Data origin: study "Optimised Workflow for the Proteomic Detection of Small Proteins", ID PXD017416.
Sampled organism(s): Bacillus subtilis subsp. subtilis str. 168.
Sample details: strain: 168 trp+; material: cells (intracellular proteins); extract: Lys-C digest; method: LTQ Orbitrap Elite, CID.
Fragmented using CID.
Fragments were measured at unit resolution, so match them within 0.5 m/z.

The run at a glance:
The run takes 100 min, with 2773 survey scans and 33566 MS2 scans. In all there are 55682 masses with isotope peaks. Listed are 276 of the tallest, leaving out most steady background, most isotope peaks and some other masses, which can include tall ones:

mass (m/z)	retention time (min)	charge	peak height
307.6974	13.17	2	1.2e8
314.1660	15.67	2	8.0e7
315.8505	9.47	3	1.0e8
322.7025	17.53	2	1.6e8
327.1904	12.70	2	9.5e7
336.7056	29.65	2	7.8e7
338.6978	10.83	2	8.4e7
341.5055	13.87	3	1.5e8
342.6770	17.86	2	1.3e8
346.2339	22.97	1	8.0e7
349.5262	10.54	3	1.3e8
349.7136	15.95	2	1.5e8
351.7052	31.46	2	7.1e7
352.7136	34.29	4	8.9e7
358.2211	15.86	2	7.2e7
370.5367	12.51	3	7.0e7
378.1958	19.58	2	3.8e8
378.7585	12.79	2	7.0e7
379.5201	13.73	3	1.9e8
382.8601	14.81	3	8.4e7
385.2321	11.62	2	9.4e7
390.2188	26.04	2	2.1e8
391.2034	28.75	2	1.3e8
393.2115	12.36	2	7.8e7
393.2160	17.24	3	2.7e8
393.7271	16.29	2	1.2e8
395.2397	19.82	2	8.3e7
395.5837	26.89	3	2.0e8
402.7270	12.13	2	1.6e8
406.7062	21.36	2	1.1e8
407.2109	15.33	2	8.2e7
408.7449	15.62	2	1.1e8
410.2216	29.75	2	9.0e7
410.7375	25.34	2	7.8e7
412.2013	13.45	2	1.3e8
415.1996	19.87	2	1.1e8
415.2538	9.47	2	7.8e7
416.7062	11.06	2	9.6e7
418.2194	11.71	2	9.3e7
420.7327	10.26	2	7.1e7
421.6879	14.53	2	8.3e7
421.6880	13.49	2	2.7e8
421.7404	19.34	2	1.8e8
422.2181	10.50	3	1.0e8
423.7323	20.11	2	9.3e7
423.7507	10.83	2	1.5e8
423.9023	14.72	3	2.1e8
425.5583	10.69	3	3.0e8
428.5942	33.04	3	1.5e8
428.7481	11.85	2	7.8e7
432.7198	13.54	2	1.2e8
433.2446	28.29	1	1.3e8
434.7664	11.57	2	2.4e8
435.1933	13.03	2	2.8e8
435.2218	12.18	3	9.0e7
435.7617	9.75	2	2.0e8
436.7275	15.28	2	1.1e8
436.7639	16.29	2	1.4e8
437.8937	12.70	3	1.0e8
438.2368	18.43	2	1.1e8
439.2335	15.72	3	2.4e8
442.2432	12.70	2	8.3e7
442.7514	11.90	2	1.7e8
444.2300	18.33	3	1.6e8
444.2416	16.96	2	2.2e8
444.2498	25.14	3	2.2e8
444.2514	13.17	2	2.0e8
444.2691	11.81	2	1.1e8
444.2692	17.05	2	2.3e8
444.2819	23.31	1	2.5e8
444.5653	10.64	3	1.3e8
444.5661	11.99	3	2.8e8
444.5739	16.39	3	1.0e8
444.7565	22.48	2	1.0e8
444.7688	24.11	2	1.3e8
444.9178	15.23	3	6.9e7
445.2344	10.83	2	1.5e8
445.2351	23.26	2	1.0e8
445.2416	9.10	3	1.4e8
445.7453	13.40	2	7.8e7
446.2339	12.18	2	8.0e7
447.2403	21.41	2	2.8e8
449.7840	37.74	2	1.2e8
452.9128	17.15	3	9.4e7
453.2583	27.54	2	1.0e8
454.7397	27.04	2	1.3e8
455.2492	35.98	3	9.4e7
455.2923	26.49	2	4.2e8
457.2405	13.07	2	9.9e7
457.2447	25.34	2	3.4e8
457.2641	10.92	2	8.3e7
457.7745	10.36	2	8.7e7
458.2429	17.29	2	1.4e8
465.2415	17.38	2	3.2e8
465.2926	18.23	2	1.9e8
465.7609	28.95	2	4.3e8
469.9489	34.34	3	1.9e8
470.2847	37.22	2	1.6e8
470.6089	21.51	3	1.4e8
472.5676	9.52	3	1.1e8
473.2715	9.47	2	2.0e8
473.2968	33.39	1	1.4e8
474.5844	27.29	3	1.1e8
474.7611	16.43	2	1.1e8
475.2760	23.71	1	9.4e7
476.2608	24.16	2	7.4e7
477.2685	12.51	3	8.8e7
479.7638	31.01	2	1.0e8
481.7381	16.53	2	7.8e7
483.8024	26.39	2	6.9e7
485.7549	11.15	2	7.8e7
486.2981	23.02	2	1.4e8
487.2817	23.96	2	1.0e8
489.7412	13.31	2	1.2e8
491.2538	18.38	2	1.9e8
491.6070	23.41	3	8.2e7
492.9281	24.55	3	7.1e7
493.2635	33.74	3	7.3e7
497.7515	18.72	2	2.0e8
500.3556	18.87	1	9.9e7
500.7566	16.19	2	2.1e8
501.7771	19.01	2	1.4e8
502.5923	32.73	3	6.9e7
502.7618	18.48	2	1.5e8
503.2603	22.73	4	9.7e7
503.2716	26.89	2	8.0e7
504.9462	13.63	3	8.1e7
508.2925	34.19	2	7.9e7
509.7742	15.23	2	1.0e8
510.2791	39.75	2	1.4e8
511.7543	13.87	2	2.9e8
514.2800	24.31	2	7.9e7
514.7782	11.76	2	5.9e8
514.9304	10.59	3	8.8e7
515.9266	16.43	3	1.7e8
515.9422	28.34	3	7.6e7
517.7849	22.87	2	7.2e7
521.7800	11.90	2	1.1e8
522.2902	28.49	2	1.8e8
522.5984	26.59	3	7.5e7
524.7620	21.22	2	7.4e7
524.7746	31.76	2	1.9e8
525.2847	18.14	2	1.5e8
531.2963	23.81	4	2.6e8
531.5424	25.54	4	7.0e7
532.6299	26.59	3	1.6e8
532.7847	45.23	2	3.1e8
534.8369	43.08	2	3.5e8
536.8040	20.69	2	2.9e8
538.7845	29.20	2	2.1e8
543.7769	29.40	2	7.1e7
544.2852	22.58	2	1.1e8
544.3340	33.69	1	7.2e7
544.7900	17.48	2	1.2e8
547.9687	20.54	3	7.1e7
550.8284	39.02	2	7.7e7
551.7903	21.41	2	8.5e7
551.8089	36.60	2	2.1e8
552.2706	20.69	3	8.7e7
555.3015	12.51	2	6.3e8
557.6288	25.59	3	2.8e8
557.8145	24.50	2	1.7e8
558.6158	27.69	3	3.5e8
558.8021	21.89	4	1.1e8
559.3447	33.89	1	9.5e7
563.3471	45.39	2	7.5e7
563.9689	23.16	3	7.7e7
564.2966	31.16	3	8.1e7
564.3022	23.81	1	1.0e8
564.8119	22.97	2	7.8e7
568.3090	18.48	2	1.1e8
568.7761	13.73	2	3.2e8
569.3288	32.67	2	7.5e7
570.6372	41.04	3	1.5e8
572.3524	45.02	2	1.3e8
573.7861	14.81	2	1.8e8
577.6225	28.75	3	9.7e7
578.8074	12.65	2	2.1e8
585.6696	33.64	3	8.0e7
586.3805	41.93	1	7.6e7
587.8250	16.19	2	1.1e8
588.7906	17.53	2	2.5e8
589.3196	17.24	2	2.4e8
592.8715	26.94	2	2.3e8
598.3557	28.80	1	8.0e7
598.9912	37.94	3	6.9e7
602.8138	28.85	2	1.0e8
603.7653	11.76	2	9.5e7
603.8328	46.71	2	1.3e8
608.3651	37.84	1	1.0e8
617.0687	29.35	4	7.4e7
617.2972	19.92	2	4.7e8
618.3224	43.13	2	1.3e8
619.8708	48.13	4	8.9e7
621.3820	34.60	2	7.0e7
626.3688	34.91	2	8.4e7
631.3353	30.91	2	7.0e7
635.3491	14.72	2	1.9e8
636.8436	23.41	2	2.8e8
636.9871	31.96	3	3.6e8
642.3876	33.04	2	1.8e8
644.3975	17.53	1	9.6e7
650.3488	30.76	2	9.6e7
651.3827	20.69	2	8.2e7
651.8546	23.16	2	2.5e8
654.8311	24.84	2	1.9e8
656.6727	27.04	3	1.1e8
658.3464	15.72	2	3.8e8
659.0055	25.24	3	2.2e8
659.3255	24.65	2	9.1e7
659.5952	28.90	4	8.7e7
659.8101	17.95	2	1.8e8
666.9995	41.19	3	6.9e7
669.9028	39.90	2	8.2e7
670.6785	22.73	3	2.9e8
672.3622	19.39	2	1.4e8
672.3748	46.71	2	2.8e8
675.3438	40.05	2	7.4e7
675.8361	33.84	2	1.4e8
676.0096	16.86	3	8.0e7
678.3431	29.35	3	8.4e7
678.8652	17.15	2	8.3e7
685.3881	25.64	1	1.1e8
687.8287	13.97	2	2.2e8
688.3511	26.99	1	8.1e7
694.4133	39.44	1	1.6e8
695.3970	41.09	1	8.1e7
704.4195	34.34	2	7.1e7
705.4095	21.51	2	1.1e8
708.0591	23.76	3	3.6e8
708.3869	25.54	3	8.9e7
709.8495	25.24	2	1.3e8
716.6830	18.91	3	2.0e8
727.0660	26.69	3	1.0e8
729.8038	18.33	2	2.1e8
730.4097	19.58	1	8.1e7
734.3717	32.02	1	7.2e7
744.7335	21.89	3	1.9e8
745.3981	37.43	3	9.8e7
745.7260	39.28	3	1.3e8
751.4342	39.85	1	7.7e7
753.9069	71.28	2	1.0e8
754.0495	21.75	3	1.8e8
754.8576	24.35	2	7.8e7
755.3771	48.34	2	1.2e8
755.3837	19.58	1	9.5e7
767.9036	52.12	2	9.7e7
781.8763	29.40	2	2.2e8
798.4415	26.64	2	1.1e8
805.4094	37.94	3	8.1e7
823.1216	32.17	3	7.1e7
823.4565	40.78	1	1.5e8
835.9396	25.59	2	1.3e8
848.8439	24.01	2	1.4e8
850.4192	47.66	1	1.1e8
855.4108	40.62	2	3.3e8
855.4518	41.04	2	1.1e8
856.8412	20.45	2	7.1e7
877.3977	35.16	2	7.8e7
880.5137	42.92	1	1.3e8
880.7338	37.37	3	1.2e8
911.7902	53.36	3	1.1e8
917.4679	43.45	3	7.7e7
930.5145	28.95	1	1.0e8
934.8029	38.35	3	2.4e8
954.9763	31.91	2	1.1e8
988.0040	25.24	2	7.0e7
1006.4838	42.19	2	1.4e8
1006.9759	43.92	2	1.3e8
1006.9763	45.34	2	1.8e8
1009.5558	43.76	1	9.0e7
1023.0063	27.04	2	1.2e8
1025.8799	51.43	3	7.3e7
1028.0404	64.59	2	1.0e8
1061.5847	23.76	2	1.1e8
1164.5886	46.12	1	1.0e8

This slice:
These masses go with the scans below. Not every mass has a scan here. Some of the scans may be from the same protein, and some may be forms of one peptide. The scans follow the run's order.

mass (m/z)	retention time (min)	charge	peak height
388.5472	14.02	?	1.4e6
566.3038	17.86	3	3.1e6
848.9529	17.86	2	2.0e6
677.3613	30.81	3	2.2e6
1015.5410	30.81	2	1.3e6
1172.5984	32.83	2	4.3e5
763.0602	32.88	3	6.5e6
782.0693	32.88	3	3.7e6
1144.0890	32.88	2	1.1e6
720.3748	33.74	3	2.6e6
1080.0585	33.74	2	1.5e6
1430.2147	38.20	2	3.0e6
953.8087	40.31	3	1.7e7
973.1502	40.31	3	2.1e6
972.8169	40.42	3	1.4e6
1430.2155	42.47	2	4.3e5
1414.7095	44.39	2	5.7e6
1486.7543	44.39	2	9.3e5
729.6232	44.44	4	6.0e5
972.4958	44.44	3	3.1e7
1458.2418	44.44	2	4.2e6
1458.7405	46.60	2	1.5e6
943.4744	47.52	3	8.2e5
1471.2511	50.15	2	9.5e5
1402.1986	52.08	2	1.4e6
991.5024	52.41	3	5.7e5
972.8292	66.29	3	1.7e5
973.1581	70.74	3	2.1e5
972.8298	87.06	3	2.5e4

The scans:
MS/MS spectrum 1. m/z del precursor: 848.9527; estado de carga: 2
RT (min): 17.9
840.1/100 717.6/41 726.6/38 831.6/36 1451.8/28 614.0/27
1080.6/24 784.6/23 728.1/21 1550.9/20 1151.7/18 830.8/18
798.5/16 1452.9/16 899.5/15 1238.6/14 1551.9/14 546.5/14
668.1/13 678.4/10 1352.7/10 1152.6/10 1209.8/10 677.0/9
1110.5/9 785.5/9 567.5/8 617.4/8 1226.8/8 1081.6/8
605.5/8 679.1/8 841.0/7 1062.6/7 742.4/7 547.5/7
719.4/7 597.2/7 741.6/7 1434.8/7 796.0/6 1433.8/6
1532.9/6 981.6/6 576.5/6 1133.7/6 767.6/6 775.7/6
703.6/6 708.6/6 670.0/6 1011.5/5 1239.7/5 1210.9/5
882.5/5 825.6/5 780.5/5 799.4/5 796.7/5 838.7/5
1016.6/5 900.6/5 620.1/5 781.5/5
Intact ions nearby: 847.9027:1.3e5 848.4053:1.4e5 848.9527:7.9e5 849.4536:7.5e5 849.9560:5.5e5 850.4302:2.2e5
Call: EIVEGNRGPQASNVVK
ID confidence: 99%
Alternatives: n/a
Annotated peaks:
y5 546.5
y6 617.4
y9 899.5
y12 1226.8
y12 2+ 614.0
y13 2+ 678.4
y14 2+ 728.1
y15 2+ 784.6
b7 798.5
b10 1080.6
b11 1151.7
b12 1238.6
b13 1352.7
b13 2+ 677.0
b14 1451.8
b14 2+ 726.6
b15 1550.9
y9-NH3 882.5
y12-NH3 1209.8
b7-H2O 780.5
b10-H2O 1062.6
b11-H2O 1133.7
b14-H2O 1433.8
b14-NH3 1434.8
b14-H2O 2+ 717.6
b15-H2O 1532.9
parent-H2O 2+ 840.1
b7 iso1 799.4
y9 iso1 900.6
b10 iso1 1081.6
b11 iso1 1152.6
y12-NH3 iso1 1210.9
b12 iso1 1239.7
b14 iso1 1452.9
b15 iso1 1551.9

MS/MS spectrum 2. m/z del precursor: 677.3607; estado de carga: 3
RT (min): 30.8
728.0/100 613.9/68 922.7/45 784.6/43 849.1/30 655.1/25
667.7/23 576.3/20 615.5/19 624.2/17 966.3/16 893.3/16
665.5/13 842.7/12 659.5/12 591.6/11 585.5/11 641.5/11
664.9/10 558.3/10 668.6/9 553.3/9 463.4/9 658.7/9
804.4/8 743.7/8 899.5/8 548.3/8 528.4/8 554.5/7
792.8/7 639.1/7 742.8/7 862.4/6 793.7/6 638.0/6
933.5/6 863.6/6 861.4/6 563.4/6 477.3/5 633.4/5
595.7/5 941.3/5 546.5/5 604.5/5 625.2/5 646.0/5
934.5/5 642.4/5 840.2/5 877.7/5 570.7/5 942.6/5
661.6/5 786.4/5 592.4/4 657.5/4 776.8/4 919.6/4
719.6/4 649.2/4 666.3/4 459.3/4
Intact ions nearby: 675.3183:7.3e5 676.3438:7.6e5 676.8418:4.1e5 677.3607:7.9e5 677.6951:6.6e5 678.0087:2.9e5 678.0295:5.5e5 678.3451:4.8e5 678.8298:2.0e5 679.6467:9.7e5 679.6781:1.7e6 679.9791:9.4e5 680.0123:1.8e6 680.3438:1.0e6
Against scan 1, this peptide measures about 333.17 Da heavier. The peaks in common include scan 1's y5, y9, y12 2+, y14 2+ and y15 2+. Moved by the same mass, divided by the ion's charge: that scan's b14 2+ to 893.3 (b17 2+ here).
Call: VSFEIVEGNRGPQASNVVK
ID confidence: 99%
Alternatives: n/a
Annotated peaks:
y4 459.3
y5 546.5
y8 842.7
y9 899.5
y11 2+ 585.5
y12 2+ 613.9
y14 2+ 728.0
y15 2+ 784.6
y16 2+ 849.1
y17 2+ 922.7
y18 2+ 966.3
b4 463.4
b5 576.3
b7 804.4
b8 861.4
b17 2+ 893.3

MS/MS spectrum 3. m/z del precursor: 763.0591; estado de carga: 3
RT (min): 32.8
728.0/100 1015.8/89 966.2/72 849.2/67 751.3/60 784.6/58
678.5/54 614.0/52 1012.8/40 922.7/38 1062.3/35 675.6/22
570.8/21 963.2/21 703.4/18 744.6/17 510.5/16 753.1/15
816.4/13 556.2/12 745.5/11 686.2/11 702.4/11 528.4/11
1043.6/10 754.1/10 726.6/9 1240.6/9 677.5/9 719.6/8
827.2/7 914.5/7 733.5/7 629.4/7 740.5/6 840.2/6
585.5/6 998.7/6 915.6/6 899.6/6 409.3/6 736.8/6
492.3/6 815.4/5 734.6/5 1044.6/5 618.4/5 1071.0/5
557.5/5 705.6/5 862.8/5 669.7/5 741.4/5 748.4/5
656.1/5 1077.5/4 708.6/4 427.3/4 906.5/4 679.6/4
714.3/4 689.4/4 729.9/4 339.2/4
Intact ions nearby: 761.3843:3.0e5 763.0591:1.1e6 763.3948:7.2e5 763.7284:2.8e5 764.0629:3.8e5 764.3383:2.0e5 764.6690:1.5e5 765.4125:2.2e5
Against scan 2, the neutral mass is about 257.10 Da heavier. Shared peaks include scan 2's y9, y11 2+, y12 2+, y14 2+, y15 2+, y16 2+, y17 2+ and y18 2+.
Call: QEVSFEIVEGNRGPQASNVVK
ID confidence: 99%
Alternatives: n/a
Annotated peaks:
y9 899.6
y10 2+ 528.4
y11 2+ 585.5
y12 2+ 614.0
y13 2+ 678.5
y14 2+ 728.0
y15 2+ 784.6
y16 2+ 849.2
y17 2+ 922.7
y18 2+ 966.2
y19 2+ 1015.8
y19 3+ 677.5
b3-H2O 339.2
b4-NH3 427.3
b6-H2O 702.4
b6-NH3 703.4
b7-H2O 815.4
b7-NH3 816.4
b9-H2O 1043.6
b18-H2O 2+ 963.2
b19-H2O 2+ 1012.8
b20-H2O 2+ 1062.3
b12-H2O 2+ or b12-NH3 2+ 686.2
b9-H2O iso1 1044.6

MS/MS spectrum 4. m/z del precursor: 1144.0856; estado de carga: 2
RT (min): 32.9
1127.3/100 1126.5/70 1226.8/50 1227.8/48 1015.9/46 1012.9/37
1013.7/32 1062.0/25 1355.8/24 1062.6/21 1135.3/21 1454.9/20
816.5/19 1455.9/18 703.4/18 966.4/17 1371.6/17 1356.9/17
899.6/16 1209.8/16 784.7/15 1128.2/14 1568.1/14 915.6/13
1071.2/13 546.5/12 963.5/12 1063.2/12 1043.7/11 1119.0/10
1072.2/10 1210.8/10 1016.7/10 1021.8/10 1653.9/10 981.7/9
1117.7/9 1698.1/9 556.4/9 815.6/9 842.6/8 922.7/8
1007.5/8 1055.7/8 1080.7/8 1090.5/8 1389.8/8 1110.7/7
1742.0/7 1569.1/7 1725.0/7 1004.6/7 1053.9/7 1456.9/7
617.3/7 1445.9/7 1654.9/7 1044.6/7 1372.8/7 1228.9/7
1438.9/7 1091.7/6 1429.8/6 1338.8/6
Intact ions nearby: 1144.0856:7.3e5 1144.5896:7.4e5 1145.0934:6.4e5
Same neutral mass as scan 3, at another charge and at about the same time. Recurring here: scan 3's y9, y15 2+, y17 2+, y18 2+ and y19 2+.
Call: QEVSFEIVEGNRGPQASNVVK
ID confidence: 99%
Alternatives: n/a
Annotated peaks:
y5 546.5
y8 842.6
y9 899.6
y10 1055.7
y12 1226.8
y13 1355.8
y14 1454.9
y15 1568.1
y15 2+ 784.7
y17 2+ 922.7
y18 2+ 966.4
y19 2+ 1015.9
b13 1445.9
b16 1742.0
b19 2+ 1021.8
y12-NH3 1209.8
y13-NH3 1338.8
b6-NH3 703.4
b7-H2O 815.6
b7-NH3 816.5
b8-NH3 915.6
b9-H2O 1043.7
b15-NH3 1653.9
b16-NH3 1725.0
b20 2+ or y20-H2O 2+ 1071.2
parent-H2O 2+ 1135.3
y12-NH3 iso1 1210.8
y12 iso1 1227.8
y13 iso1 1356.9
y14 iso1 1455.9
y15 iso1 1569.1
b15-NH3 iso1 1654.9

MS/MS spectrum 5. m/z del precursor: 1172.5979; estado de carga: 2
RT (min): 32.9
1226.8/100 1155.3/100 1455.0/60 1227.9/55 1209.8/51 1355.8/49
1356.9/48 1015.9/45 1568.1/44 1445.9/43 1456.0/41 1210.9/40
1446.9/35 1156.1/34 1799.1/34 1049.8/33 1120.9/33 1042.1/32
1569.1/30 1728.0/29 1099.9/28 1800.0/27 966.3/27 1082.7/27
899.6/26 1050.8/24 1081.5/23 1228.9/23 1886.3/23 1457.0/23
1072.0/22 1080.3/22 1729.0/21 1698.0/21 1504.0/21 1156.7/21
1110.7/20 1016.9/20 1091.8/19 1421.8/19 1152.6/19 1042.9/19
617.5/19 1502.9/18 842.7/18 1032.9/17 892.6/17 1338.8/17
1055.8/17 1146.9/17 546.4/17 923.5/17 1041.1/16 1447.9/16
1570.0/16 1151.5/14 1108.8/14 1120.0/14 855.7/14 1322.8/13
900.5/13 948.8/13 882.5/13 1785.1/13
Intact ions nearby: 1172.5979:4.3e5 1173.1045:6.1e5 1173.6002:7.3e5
Relative to scan 4, this peptide measures about 57.02 Da heavier. Recurring here: that scan's y9, y10, y12, y13, y14, y15, y18 2+ and y19 2+. Shifted by that mass: scan 4's b13 to 1502.9 (b14 here), b16 to 1799.1 (b17 here).
Call: GQEVSFEIVEGNRGPQASNVVK
ID confidence: 99%
Alternatives: n/a
Annotated peaks:
y5 546.4
y6 617.5
y8 842.7
y9 899.6
y10 1055.8
y12 1226.8
y13 1355.8
y14 1455.0
y15 1568.1
y18 2+ 966.3
y19 2+ 1015.9
y20 2+ 1080.3
b13 1445.9
b14 1502.9
b16 1728.0
b17 1799.1
b21 2+ 1099.9
y9-NH3 882.5
y12-NH3 1209.8
y13-NH3 1338.8
y9 iso1 900.5
y12-NH3 iso1 1210.9
y12 iso1 1227.9
y13 iso1 1356.9
b13 iso1 1446.9
y14 iso1 1456.0
b14 iso1 1504.0
y15 iso1 1569.1
b16 iso1 1729.0
b17 iso1 1800.0

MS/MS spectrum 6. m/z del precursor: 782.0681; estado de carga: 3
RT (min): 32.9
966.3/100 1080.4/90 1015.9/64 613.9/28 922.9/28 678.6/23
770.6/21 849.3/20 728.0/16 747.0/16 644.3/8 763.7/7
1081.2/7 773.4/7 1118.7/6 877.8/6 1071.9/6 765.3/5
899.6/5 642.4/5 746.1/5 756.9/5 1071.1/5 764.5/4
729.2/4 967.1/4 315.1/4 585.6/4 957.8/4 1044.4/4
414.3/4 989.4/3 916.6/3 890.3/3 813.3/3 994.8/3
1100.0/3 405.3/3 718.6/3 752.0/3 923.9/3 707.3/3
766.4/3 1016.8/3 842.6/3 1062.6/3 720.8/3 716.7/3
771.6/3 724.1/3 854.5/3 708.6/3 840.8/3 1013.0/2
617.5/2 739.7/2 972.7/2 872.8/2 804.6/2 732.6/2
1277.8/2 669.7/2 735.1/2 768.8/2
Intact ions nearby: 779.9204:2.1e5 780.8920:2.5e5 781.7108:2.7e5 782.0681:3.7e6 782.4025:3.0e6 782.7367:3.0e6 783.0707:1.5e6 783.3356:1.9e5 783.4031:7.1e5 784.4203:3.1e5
The same neutral mass as scan 5, at another charge and at about the same time. The peaks in common include that scan's y6, y8, y9, y18 2+, y19 2+ and y20 2+.
Call: GQEVSFEIVEGNRGPQASNVVK
ID confidence: 99%
Alternatives: n/a
Annotated peaks:
y6 617.5
y8 842.6
y9 899.6
y12 2+ 613.9
y13 2+ 678.6
y14 2+ 728.0
y16 2+ 849.3
y17 2+ 922.9
y18 2+ 966.3
y18 3+ 644.3
y19 2+ 1015.9
y20 2+ 1080.4
b3 315.1
b4 414.3
b8 890.3
b9 989.4
b10 1118.7
b14 2+ 752.0

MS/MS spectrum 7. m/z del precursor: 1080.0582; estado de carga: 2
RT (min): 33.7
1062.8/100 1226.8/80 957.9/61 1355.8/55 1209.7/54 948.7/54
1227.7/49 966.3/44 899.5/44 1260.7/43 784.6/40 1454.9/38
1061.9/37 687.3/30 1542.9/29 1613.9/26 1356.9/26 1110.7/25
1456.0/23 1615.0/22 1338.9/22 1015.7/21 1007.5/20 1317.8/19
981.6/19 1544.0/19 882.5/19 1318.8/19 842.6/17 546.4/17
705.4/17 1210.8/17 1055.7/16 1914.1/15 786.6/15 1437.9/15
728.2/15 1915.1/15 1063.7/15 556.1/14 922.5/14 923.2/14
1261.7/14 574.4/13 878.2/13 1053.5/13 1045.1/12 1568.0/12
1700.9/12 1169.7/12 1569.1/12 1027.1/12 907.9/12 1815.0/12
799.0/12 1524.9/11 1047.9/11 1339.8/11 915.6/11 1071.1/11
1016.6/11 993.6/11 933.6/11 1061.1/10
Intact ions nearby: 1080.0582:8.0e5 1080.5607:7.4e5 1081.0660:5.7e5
Relative to scan 3, this peptide measures about 128.05 Da lighter. Shared peaks include that scan's y9, y14 2+, y15 2+, y17 2+, y18 2+ and y19 2+.
Call: EVSFEIVEGNRGPQASNVVK
ID confidence: 99%
Alternatives: n/a
Annotated peaks:
y5 546.4
y8 842.6
y9 899.5
y10 1055.7
y11 1169.7
y12 1226.8
y13 1355.8
y14 1454.9
y14 2+ 728.2
y15 1568.0
y15 2+ 784.6
y17 2+ 922.5
y18 2+ 966.3
y19 2+ 1015.7
b6 705.4
b8 933.6
b11 1260.7
b12 1317.8
b14 1542.9
b15 1613.9
b16 1700.9
b17 1815.0
b18 2+ 957.9
b5-H2O 574.4
b7-H2O 786.6
b8-H2O 915.6
b14-H2O 1524.9
b18 or y18-NH3 1914.1
parent-H2O 2+ 1071.1
y12 iso1 1227.7
b11 iso1 1261.7
b12 iso1 1318.8
y13 iso1 1356.9
y14 iso1 1456.0
b14 iso1 1544.0
y15 iso1 1569.1
b15 iso1 1615.0

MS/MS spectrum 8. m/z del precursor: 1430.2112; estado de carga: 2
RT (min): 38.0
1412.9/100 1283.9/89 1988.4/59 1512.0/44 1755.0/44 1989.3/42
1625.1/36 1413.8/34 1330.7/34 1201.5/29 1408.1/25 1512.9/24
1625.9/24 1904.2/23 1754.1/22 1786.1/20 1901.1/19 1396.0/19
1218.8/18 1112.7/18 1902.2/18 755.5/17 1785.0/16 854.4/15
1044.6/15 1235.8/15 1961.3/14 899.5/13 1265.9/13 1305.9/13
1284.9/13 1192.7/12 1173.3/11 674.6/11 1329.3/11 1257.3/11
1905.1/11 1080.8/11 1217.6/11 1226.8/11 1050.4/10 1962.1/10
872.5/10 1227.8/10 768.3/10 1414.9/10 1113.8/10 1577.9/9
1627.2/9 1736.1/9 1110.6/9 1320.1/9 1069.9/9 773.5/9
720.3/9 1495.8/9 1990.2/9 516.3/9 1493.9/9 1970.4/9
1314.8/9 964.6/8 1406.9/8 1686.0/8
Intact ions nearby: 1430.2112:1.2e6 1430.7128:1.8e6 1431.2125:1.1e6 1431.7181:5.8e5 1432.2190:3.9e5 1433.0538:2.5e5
Call: unassigned

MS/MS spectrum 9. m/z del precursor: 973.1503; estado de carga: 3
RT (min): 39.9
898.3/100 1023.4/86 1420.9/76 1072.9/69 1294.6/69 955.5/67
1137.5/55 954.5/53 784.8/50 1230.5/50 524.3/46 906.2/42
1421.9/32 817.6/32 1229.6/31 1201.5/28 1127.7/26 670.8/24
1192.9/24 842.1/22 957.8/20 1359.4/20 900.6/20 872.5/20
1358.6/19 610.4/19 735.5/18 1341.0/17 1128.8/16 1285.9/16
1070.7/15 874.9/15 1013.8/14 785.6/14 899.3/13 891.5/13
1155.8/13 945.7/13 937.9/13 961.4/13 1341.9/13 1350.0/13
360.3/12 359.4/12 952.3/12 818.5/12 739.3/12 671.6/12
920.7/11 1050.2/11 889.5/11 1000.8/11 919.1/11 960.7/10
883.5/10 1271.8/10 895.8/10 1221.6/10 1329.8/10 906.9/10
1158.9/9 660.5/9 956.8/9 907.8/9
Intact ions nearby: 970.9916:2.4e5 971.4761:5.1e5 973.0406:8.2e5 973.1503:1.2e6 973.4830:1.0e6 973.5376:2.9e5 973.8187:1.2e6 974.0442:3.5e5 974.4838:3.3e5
Call: SLEEGQEVSFEIVEGN(deam)RGPQASN(deam)VVKL
ID confidence: 35%
Alternatives: SLEEGQEVSFEIVEGNRGPQ(deam)ASN(deam)VVKL - 20%; SLEEGQEVSFEIVEGNRGPQASN(deam)VVKL isolated at M+1 - 5%; SLEEGQEVSFEIVEGN(deam)RGPQ(deam)ASNVVKL - 5%; other - 35%
Annotated peaks, taking the likeliest candidate:
y3 359.4
y6 660.5
y9 956.8
y10 1013.8
y15 3+ 524.3
y16 2+ 842.1
y19 2+ 1023.4
y20 2+ 1072.9
y21 2+ 1137.5
y22 2+ 1201.5
y24 2+ 1294.6
y25 2+ 1359.4
b8 872.5
b15 2+ 817.6
b16 2+ 874.9
b25 2+ 1329.8
y17 2+ or y25 3+ 906.9
y23 2+ or b23 2+ 1230.5

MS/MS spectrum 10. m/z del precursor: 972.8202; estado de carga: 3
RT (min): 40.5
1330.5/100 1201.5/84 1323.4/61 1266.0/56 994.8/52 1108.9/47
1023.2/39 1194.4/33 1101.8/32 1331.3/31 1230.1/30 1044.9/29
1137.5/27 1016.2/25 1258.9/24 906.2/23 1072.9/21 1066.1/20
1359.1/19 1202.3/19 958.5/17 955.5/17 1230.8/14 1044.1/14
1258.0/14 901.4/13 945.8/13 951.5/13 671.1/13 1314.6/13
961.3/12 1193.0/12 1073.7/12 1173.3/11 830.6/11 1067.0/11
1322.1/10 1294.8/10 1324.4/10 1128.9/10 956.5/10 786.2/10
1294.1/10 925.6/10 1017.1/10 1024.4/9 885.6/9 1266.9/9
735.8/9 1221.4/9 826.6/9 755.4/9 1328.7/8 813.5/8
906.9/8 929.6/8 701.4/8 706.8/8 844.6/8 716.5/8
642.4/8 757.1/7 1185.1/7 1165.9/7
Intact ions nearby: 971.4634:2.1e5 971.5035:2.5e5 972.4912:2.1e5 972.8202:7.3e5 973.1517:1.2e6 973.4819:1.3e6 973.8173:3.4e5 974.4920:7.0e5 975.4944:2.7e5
Call: SLEEGQEVSFEIVEGNRGPQASN(deam)VVKL
ID confidence: 45%
Alternatives: SLEEGQEVSFEIVEGN(deam)RGPQASNVVKL - 25%; SLEEGQEVSFEIVEGNRGPQ(deam)ASNVVKL - 20%
Annotated peaks, taking the likeliest candidate:
y13 2+ 671.1
y19 2+ 1023.2
y20 2+ 1072.9
y22 2+ 1201.5
y24 2+ 1294.1
y17 2+ or y25 3+ 906.2
b23 2+ or y23 2+ 1230.1

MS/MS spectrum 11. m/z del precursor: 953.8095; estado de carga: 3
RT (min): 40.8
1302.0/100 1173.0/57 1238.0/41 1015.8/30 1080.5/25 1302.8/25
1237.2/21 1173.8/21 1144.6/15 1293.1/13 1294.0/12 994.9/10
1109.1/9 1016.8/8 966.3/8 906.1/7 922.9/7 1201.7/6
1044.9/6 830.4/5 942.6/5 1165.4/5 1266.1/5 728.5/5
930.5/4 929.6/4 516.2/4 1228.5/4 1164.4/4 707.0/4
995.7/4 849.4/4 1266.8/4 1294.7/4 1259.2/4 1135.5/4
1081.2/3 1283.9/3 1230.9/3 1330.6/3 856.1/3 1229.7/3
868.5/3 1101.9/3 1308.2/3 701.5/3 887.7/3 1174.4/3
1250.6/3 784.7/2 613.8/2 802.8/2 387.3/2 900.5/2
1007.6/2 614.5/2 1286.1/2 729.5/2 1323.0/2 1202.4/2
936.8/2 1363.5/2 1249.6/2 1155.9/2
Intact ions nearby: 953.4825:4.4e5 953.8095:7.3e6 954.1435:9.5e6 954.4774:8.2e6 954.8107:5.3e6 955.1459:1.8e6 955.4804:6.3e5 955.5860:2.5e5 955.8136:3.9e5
Call: (cam)-SLEEGQEVSFEIVEGNRGPQASNVVK
ID confidence: 35%
Alternatives: other - 65%
Annotated peaks:
y15 2+ 784.7
y19 2+ 1015.8
y20 2+ 1080.5
y22 2+ 1173.0
y23 2+ 1237.2
y24 2+ 1302.0
b3 387.3
b4 516.2
b6 701.5
b7 830.4
b8 929.6
y24-NH3 2+ or y24-H2O 2+ 1293.1

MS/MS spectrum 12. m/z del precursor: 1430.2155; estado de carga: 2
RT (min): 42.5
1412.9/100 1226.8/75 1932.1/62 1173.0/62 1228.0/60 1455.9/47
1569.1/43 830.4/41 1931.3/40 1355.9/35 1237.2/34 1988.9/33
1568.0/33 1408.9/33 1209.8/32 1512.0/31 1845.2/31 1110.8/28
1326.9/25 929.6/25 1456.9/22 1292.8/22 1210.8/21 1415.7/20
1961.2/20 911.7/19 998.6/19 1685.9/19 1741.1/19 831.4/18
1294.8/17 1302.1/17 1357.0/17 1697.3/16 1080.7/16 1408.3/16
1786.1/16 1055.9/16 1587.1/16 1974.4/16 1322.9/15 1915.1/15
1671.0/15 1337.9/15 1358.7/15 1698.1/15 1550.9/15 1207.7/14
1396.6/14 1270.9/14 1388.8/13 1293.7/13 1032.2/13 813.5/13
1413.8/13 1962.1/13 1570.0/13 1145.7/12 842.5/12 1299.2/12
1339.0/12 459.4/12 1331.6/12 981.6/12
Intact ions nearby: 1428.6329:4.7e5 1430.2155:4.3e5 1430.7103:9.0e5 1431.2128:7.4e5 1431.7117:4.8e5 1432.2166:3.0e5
Compared with scan 6, the neutral mass is about 515.23 Da heavier. The peaks in common include that scan's y8. Moved by the same mass: that scan's b3 to 830.4 (b7 here), b4 to 929.6 (b8 here).
Call: (cam)-SLEEGQEVSFEIVEGNRGPQASNVVK
ID confidence: 55%
Alternatives: SLE(cam)EGQEVSFEIVEGNRGPQASNVVK - 15%; other - 30%
Annotated peaks, taking the likeliest candidate:
y4 459.4
y8 842.5
y10 1055.9
y12 1226.8
y13 1355.9
y15 1568.0
y16 1697.3
y18 1931.3
y22 2+ 1173.0
y23 2+ 1237.2
y24 2+ 1302.1
b7 830.4
b8 929.6
b11 1292.8
b17 1961.2
y12-NH3 1209.8
y13-H2O 1337.9
y15-NH3 1550.9
b7-NH3 813.5
b8-H2O 911.7
b9-H2O 998.6
b10-H2O 1145.7
b12-NH3 1388.8
b7 iso1 831.4
y12-NH3 iso1 1210.8
y12 iso1 1228.0
b11 iso1 1293.7
y13-H2O iso1 1339.0
y13 iso1 1357.0
y16 iso1 1698.1
b17 iso1 1962.1

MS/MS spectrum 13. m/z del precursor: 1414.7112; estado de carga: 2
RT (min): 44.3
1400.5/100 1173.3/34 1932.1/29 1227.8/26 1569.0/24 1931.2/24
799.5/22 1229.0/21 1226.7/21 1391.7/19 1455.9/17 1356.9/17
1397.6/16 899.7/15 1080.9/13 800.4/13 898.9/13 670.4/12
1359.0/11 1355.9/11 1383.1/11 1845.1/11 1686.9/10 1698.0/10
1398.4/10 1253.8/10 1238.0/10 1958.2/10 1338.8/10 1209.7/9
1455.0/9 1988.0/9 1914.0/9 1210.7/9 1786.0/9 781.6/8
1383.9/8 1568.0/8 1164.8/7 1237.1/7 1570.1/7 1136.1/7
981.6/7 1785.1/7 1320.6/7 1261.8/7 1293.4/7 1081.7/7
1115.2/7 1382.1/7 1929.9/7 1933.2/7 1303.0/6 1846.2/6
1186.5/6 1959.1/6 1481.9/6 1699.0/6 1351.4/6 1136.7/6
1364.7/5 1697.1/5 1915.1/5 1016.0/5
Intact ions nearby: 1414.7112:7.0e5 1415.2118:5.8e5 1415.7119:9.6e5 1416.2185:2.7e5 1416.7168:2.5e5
Call: (+26)-SLEEGQEVSFEIVEGNRGPQASNVVK
ID confidence: 35%
Alternatives: other - 65%
Annotated peaks:
y9 899.7
y12 1226.7
y13 1355.9
y14 1455.0
y15 1568.0
y16 1697.1
y18 1931.2
b6 670.4
b7 799.5
b11 1261.8
b17 1929.9
y12-NH3 1209.7
y13-NH3 1338.8
b7-H2O 781.6
b7 iso1 800.4
y12-NH3 iso1 1210.7
y18 iso1 1932.1

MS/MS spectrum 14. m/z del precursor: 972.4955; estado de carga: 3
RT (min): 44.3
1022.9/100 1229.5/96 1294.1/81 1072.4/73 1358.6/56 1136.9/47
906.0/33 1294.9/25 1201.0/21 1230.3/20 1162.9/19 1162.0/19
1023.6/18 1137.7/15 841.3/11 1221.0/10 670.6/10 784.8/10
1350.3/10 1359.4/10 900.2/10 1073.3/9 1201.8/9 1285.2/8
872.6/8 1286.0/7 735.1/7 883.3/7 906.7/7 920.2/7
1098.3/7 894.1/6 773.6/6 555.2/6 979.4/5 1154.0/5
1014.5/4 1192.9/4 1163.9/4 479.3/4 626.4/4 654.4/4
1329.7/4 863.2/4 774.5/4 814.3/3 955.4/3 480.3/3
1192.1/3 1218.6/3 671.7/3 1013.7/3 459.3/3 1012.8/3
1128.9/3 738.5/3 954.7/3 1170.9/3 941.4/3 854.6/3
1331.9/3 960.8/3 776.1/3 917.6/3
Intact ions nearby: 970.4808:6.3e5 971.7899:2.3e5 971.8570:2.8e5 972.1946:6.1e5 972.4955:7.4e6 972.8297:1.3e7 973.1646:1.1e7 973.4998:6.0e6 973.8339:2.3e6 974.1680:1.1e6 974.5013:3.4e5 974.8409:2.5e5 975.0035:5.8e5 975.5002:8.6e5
Call: SLEEGQEVSFEIVEGNRGPQASNVVKL
ID confidence: 99%
Alternatives: n/a
Annotated peaks:
y13 2+ 670.6
y14 2+ 735.1
y15 2+ 784.8
y16 2+ 841.3
y19 2+ 1022.9
y20 2+ 1072.4
y21 2+ 1136.9
y22 2+ 1201.0
y24 2+ 1294.1
y25 2+ 1358.6
b4 459.3
b8 872.6
b9-H2O 941.4
y17 2+ or y25 3+ 906.0
b23 2+ or y23 2+ 1229.5

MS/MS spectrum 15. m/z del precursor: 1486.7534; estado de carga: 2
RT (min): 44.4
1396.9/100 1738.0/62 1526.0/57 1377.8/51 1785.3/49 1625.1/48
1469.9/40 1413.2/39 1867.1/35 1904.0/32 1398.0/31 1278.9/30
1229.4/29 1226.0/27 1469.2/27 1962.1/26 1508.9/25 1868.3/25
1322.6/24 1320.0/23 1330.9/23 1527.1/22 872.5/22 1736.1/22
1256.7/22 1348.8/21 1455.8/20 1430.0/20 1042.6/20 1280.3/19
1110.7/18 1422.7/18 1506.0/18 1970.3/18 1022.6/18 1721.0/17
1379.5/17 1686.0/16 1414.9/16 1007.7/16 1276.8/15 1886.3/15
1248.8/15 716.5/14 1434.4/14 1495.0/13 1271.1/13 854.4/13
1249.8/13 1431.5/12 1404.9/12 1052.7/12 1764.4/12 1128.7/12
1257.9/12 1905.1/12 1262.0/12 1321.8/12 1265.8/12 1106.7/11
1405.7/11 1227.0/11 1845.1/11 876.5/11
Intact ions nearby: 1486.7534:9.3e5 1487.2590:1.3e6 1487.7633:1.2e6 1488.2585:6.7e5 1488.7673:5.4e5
Call: SLEEGQEVSFEIVEGNRGPQASNVVK(cam)L
ID confidence: 70%
Alternatives: other - 30%
Annotated peaks:
y6 716.5
y11 1226.0
y13 1396.9
y14 1526.0
y15 1625.1
y16 1738.0
y17 1867.1
y18 2+ 1007.7
y22 2+ 1229.4
b8 872.5
b10 1106.7
b12 1348.8
b17 1904.0
y10-NH3 1052.7
y12-H2O 1321.8
y14-NH3 1508.9
y16-NH3 1721.0
y25-H2O 2+ 1377.8
b8-H2O 854.4
b12-H2O 1330.9
y11 iso1 1227.0
y13 iso1 1398.0
y14 iso1 1527.1
y17 iso1 1868.3
b17 iso1 1905.1

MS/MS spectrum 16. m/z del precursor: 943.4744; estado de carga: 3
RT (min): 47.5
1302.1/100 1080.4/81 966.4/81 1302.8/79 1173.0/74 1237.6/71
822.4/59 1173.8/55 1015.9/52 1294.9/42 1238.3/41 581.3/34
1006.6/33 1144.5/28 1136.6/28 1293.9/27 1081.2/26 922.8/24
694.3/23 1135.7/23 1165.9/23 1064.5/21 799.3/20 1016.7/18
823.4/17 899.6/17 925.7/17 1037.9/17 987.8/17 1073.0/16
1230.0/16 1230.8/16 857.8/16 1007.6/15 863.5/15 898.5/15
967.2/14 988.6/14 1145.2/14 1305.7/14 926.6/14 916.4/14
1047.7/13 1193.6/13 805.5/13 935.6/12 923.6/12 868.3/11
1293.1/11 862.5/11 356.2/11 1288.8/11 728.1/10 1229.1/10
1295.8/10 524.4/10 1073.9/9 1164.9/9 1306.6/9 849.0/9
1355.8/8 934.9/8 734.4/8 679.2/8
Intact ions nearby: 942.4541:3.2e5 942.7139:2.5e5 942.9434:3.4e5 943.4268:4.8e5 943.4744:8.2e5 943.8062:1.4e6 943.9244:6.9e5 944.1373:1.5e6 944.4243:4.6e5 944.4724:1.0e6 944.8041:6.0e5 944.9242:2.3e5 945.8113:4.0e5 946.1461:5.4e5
Call: (+26)-SLEEGQEVSFEIVEGNRGPQASNVVK
ID confidence: 35%
Alternatives: other - 65%
Annotated peaks:
y9 899.6
y13 1355.8
y14 2+ 728.1
y16 2+ 849.0
y17 2+ 922.8
y18 2+ 966.4
y19 2+ 1015.9
y20 2+ 1080.4
y21 2+ 1144.5
y22 2+ 1173.0
y23 2+ 1237.6
y24 2+ 1302.1
y24 3+ 868.3
b3 356.2
b7 799.3
b8 898.5

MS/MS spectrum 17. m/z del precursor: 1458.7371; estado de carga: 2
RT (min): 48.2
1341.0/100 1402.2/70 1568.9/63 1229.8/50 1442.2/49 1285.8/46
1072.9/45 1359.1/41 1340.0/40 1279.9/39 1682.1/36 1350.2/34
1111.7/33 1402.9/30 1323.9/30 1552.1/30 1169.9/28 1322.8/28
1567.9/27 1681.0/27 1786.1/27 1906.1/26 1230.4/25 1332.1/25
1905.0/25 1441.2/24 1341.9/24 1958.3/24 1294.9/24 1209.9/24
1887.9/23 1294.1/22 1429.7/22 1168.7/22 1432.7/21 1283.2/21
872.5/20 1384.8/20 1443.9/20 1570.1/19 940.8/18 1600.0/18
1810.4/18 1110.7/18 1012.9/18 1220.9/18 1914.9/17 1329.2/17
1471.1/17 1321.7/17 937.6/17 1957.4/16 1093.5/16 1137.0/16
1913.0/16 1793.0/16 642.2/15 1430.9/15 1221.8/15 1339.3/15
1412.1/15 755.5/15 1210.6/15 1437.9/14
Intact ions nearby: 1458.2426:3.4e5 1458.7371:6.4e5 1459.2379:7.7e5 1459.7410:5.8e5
Call: SLEEGQEVSFEIVEGN(deam)RGPQASNVVKL
ID confidence: 75%
Alternatives: SLEEGQEVSFEIVEGNRGPQASN(deam)VVKL - 10%; other - 15%
Annotated peaks, taking the likeliest candidate:
y10 1012.9
y11 1168.7
y13 1341.0
y15 1568.9
y16 1682.1
y18 1958.3
y20 2+ 1072.9
y23 2+ 1229.8
y25 2+ 1359.1
b8 872.5
b17 1905.0
b24 2+ 1279.9
y9-H2O 937.6
y13-H2O 1322.8
y17-H2O 1793.0
b7-H2O 755.5
b13-H2O 1429.7
b17-NH3 1887.9
y13 iso1 1341.9
b13-H2O iso1 1430.9
y15 iso1 1570.1
b17 iso1 1906.1

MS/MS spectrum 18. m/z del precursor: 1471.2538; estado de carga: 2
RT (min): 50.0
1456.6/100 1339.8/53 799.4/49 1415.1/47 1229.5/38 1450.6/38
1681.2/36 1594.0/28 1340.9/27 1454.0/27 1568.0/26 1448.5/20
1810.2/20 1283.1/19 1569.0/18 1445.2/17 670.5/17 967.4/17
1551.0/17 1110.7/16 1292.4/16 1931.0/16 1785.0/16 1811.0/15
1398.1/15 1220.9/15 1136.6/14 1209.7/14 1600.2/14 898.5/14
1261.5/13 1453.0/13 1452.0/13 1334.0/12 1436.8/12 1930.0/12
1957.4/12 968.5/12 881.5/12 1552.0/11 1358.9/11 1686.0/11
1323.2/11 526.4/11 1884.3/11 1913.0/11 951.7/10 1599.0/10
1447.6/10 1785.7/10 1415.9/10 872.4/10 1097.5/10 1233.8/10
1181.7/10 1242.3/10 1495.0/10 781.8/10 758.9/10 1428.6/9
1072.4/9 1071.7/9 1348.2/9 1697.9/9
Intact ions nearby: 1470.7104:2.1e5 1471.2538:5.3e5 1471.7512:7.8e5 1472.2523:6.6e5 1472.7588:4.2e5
Call: (+26)-SLEEGQEVSFEIVEGNRGPQASNVVKL
ID confidence: 75%
Alternatives: other - 25%
Annotated peaks:
y12 1283.1
y13 1339.8
y15 1568.0
y16 1681.2
y17 1810.2
y18 1957.4
y20 2+ 1072.4
y23 2+ 1229.5
y26 2+ 1415.1
b6 670.5
b7 799.4
b8 898.5
b11 1261.5
b17 1930.0
b24 2+ 1292.4
y15-NH3 1551.0
b8-NH3 881.5
b9-H2O 967.4
b17-NH3 1913.0
a11 1233.8
y13 iso1 1340.9
y15-NH3 iso1 1552.0
y15 iso1 1569.0
y17 iso1 1811.0
b17 iso1 1931.0

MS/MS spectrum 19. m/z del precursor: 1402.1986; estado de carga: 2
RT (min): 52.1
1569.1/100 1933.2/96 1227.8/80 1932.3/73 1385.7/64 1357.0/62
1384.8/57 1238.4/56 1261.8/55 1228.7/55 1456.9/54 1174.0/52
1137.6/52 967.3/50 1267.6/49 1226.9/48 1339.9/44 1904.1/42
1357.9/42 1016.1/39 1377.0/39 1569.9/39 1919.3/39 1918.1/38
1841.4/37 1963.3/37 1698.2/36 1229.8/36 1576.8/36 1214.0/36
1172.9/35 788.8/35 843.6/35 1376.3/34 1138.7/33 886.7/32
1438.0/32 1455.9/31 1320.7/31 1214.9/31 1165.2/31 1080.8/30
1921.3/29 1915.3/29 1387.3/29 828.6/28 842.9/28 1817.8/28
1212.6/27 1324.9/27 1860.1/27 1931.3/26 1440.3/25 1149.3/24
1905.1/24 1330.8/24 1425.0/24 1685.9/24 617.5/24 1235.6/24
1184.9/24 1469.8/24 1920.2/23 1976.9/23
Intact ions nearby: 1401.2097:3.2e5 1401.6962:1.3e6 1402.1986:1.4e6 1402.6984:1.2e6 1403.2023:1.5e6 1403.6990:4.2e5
Call: SLEEGQEVSFEIVEGNRGPQ(deam)ASNVVK
ID confidence: 45%
Alternatives: SLEEGQEVSFEIVEGNRGPQASN(deam)VVK - 25%; SLEEGQEVSFEIVEGN(deam)RGPQASNVVK - 15%; other - 15%
Annotated peaks, taking the likeliest candidate:
y6 617.5
y8 843.6
y12 1227.8
y13 1357.0
y14 1455.9
y15 1569.1
y16 1698.2
y18 1932.3
y20 2+ 1080.8
b11 1235.6
b17 1904.1
y18-NH3 1915.3
b12-H2O 1330.8
y12 iso1 1228.7
y13 iso1 1357.9
b17 iso1 1905.1

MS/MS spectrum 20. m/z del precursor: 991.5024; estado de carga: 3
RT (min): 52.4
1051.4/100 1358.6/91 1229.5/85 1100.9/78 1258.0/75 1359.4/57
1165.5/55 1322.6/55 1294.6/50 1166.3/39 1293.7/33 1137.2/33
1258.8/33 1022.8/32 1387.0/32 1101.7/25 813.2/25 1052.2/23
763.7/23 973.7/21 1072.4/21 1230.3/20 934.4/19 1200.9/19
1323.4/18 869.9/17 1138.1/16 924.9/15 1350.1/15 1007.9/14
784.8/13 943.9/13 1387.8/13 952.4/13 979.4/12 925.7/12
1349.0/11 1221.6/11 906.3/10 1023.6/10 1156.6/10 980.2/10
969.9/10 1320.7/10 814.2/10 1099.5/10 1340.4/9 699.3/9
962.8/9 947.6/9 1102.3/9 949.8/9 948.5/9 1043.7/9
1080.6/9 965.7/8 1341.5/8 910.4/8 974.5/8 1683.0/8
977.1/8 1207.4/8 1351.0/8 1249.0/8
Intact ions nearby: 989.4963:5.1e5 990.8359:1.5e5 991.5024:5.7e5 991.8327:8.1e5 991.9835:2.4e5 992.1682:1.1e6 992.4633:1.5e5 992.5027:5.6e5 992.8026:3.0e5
Call: SLEEGQEVSFEIVE(cam)GNRGPQASNVVKL
ID confidence: 40%
Alternatives: SLEEGQEVSFEIVEGNRGPQASNVVK(cam)L - 15%; SLE(cam)EGQEVSFEIVEGNRGPQASNVVKL - 5%; other - 40%
Annotated peaks, taking the likeliest candidate:
y14 2+ 763.7
y15 2+ 813.2
y16 2+ 869.9
y17 2+ 934.4
y18 2+ 1007.9
y19 2+ 1051.4
y20 2+ 1100.9
y21 2+ 1165.5
y22 2+ 1229.5
y24 2+ 1322.6
y25 2+ 1387.0
y26 3+ 962.8
a11 1207.4
y25 3+ or y17-H2O 2+ 924.9
b23 2+ or y23 2+ 1258.0

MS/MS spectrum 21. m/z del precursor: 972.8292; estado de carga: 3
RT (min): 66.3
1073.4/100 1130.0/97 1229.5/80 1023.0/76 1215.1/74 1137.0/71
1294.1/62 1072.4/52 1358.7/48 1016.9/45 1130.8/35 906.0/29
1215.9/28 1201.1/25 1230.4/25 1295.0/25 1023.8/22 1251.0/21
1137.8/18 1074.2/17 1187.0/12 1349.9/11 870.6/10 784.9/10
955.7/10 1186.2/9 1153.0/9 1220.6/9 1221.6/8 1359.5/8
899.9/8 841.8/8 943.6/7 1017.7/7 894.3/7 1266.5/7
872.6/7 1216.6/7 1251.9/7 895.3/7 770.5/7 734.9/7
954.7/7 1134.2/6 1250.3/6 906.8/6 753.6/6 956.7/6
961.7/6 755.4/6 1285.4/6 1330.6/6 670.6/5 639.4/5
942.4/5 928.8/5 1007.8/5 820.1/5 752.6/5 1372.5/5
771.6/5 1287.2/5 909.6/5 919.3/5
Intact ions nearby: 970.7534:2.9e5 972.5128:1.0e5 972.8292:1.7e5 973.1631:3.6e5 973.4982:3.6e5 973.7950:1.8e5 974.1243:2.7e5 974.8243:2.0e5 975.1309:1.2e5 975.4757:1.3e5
Call: SLEEGQEVSFEIVEGN(deam)RGPQASNVVKL
ID confidence: 35%
Alternatives: SLEEGQEVSFEIVEGNRGPQ(deam)ASNVVKL - 30%; SLEEGQEVSFEIVEGNRGPQASN(deam)VVKL - 25%
Annotated peaks, taking the likeliest candidate:
y9 955.7
y15 2+ 784.9
y16 2+ 841.8
y17 2+ 906.0
y19 2+ 1023.0
y20 2+ 1072.4
y21 2+ 1137.0
y22 2+ 1201.1
y23 2+ 1229.5
y24 2+ 1294.1
y25 2+ 1358.7
b21 2+ 1130.0
y23-H2O 2+ 1220.6
b9-NH3 942.4
b12-H2O 1330.6
y9 iso1 956.7

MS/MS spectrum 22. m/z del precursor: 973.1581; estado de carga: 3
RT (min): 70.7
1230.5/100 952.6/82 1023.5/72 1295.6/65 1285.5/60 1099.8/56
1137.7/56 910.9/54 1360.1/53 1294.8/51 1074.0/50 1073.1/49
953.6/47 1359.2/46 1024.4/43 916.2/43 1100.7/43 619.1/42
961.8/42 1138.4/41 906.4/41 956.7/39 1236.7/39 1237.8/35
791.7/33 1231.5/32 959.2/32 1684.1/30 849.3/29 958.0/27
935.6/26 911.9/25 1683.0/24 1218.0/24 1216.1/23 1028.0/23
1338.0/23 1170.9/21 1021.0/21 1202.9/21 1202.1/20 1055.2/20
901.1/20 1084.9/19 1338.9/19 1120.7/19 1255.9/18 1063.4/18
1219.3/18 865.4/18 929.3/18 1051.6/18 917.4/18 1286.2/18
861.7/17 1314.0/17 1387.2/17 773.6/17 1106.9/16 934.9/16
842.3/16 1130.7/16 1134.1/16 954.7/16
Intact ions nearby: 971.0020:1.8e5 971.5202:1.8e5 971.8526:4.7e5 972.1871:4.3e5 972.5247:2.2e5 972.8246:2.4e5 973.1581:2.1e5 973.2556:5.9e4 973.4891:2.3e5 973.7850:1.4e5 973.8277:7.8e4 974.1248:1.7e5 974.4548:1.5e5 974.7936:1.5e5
Call: SLEEGQEVSFEIVEGN(deam)RGPQASN(deam)VVKL
ID confidence: 35%
Alternatives: SLEEGQEVSFEIVEGN(deam)RGPQ(deam)ASNVVKL - 25%; SLEEGQEVSFEIVEGNRGPQ(deam)ASN(deam)VVKL - 20%; other - 20%
Annotated peaks, taking the likeliest candidate:
y9 956.7
y16 1683.0
y16 2+ 842.3
y17 2+ 906.4
y19 2+ 1023.5
y20 2+ 1073.1
y21 2+ 1137.7
y22 2+ 1202.1
y24 2+ 1294.8
y25 2+ 1359.2
b19-H2O 2+ 1021.0
b21-H2O 2+ 1120.7
b23 2+ or y23 2+ 1230.5
y16 iso1 1684.1

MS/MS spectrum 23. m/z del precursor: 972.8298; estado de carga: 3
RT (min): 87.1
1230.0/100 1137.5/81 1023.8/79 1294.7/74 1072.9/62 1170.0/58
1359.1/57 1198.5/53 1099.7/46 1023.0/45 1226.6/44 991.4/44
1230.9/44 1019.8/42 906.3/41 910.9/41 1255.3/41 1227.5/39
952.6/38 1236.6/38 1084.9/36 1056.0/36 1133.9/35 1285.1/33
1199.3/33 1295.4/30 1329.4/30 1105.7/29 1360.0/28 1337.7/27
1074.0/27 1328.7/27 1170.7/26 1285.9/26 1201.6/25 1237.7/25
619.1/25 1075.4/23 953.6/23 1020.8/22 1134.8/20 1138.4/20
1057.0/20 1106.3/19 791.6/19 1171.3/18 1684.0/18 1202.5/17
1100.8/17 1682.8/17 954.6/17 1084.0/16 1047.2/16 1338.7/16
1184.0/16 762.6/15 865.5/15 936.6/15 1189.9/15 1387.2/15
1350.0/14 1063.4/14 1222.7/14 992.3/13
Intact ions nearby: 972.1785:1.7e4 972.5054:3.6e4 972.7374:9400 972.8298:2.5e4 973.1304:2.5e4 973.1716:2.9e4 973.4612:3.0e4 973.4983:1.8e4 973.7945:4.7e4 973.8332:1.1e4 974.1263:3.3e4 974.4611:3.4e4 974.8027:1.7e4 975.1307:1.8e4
Call: no peptide assigned

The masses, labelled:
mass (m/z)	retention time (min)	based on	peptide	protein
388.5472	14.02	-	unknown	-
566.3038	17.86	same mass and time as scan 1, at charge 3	EIVEGNRGPQASNVVK	cspD
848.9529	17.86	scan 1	EIVEGNRGPQASNVVK	cspD
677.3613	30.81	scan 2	VSFEIVEGNRGPQASNVVK	cspD
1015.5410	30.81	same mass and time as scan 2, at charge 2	VSFEIVEGNRGPQASNVVK	cspD
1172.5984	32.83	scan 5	GQEVSFEIVEGNRGPQASNVVK	cspD
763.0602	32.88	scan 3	QEVSFEIVEGNRGPQASNVVK	cspD
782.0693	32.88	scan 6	GQEVSFEIVEGNRGPQASNVVK	cspD
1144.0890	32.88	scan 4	QEVSFEIVEGNRGPQASNVVK	cspD
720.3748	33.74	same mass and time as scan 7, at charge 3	EVSFEIVEGNRGPQASNVVK	cspD
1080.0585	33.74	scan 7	EVSFEIVEGNRGPQASNVVK	cspD
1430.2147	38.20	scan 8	unknown	-
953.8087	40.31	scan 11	(cam)-SLEEGQEVSFEIVEGNRGPQASNVVK (only a guess)	cspD, if the peptide is right
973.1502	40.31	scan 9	SLEEGQEVSFEIVEGN(deam)RGPQASN(deam)VVKL (only a guess)	cspD, if the peptide is right
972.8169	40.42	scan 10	SLEEGQEVSFEIVEGNRGPQASN(deam)VVKL (site uncertain)	cspD
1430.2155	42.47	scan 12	(cam)-SLEEGQEVSFEIVEGNRGPQASNVVK (uncertain)	cspD, if the peptide is right
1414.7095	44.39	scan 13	(+26)-SLEEGQEVSFEIVEGNRGPQASNVVK (only a guess)	cspD, if the peptide is right
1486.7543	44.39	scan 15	SLEEGQEVSFEIVEGNRGPQASNVVK(cam)L (uncertain)	cspD, if the peptide is right
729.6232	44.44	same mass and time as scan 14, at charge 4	SLEEGQEVSFEIVEGNRGPQASNVVKL	cspD
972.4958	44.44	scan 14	SLEEGQEVSFEIVEGNRGPQASNVVKL	cspD
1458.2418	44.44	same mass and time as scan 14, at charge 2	SLEEGQEVSFEIVEGNRGPQASNVVKL	cspD
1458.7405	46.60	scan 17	SLEEGQEVSFEIVEGN(deam)RGPQASNVVKL (site uncertain)	cspD
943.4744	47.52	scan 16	(+26)-SLEEGQEVSFEIVEGNRGPQASNVVK (only a guess)	cspD, if the peptide is right
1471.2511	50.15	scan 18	(+26)-SLEEGQEVSFEIVEGNRGPQASNVVKL (uncertain)	cspD, if the peptide is right
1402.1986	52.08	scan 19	SLEEGQEVSFEIVEGNRGPQ(deam)ASNVVK (site uncertain)	cspD
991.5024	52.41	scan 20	SLEEGQEVSFEIVE(cam)GNRGPQASNVVKL (only a guess)	cspD, if the peptide is right
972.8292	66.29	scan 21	SLEEGQEVSFEIVEGN(deam)RGPQASNVVKL (site uncertain)	cspD
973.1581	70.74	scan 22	SLEEGQEVSFEIVEGN(deam)RGPQASN(deam)VVKL (only a guess)	cspD, if the peptide is right
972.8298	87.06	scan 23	unknown	-

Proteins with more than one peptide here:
- Scans 1, 2, 3, 4, 5, 6, 7, 10, 14, 17, 19 and 21: 7 peptides of Cold shock protein CspD (cspD, P51777). These scans cover residues 40-66 of its 66 residues. Scans 9, 11, 12, 13, 15, 16, 18, 20 and 22 may belong here too.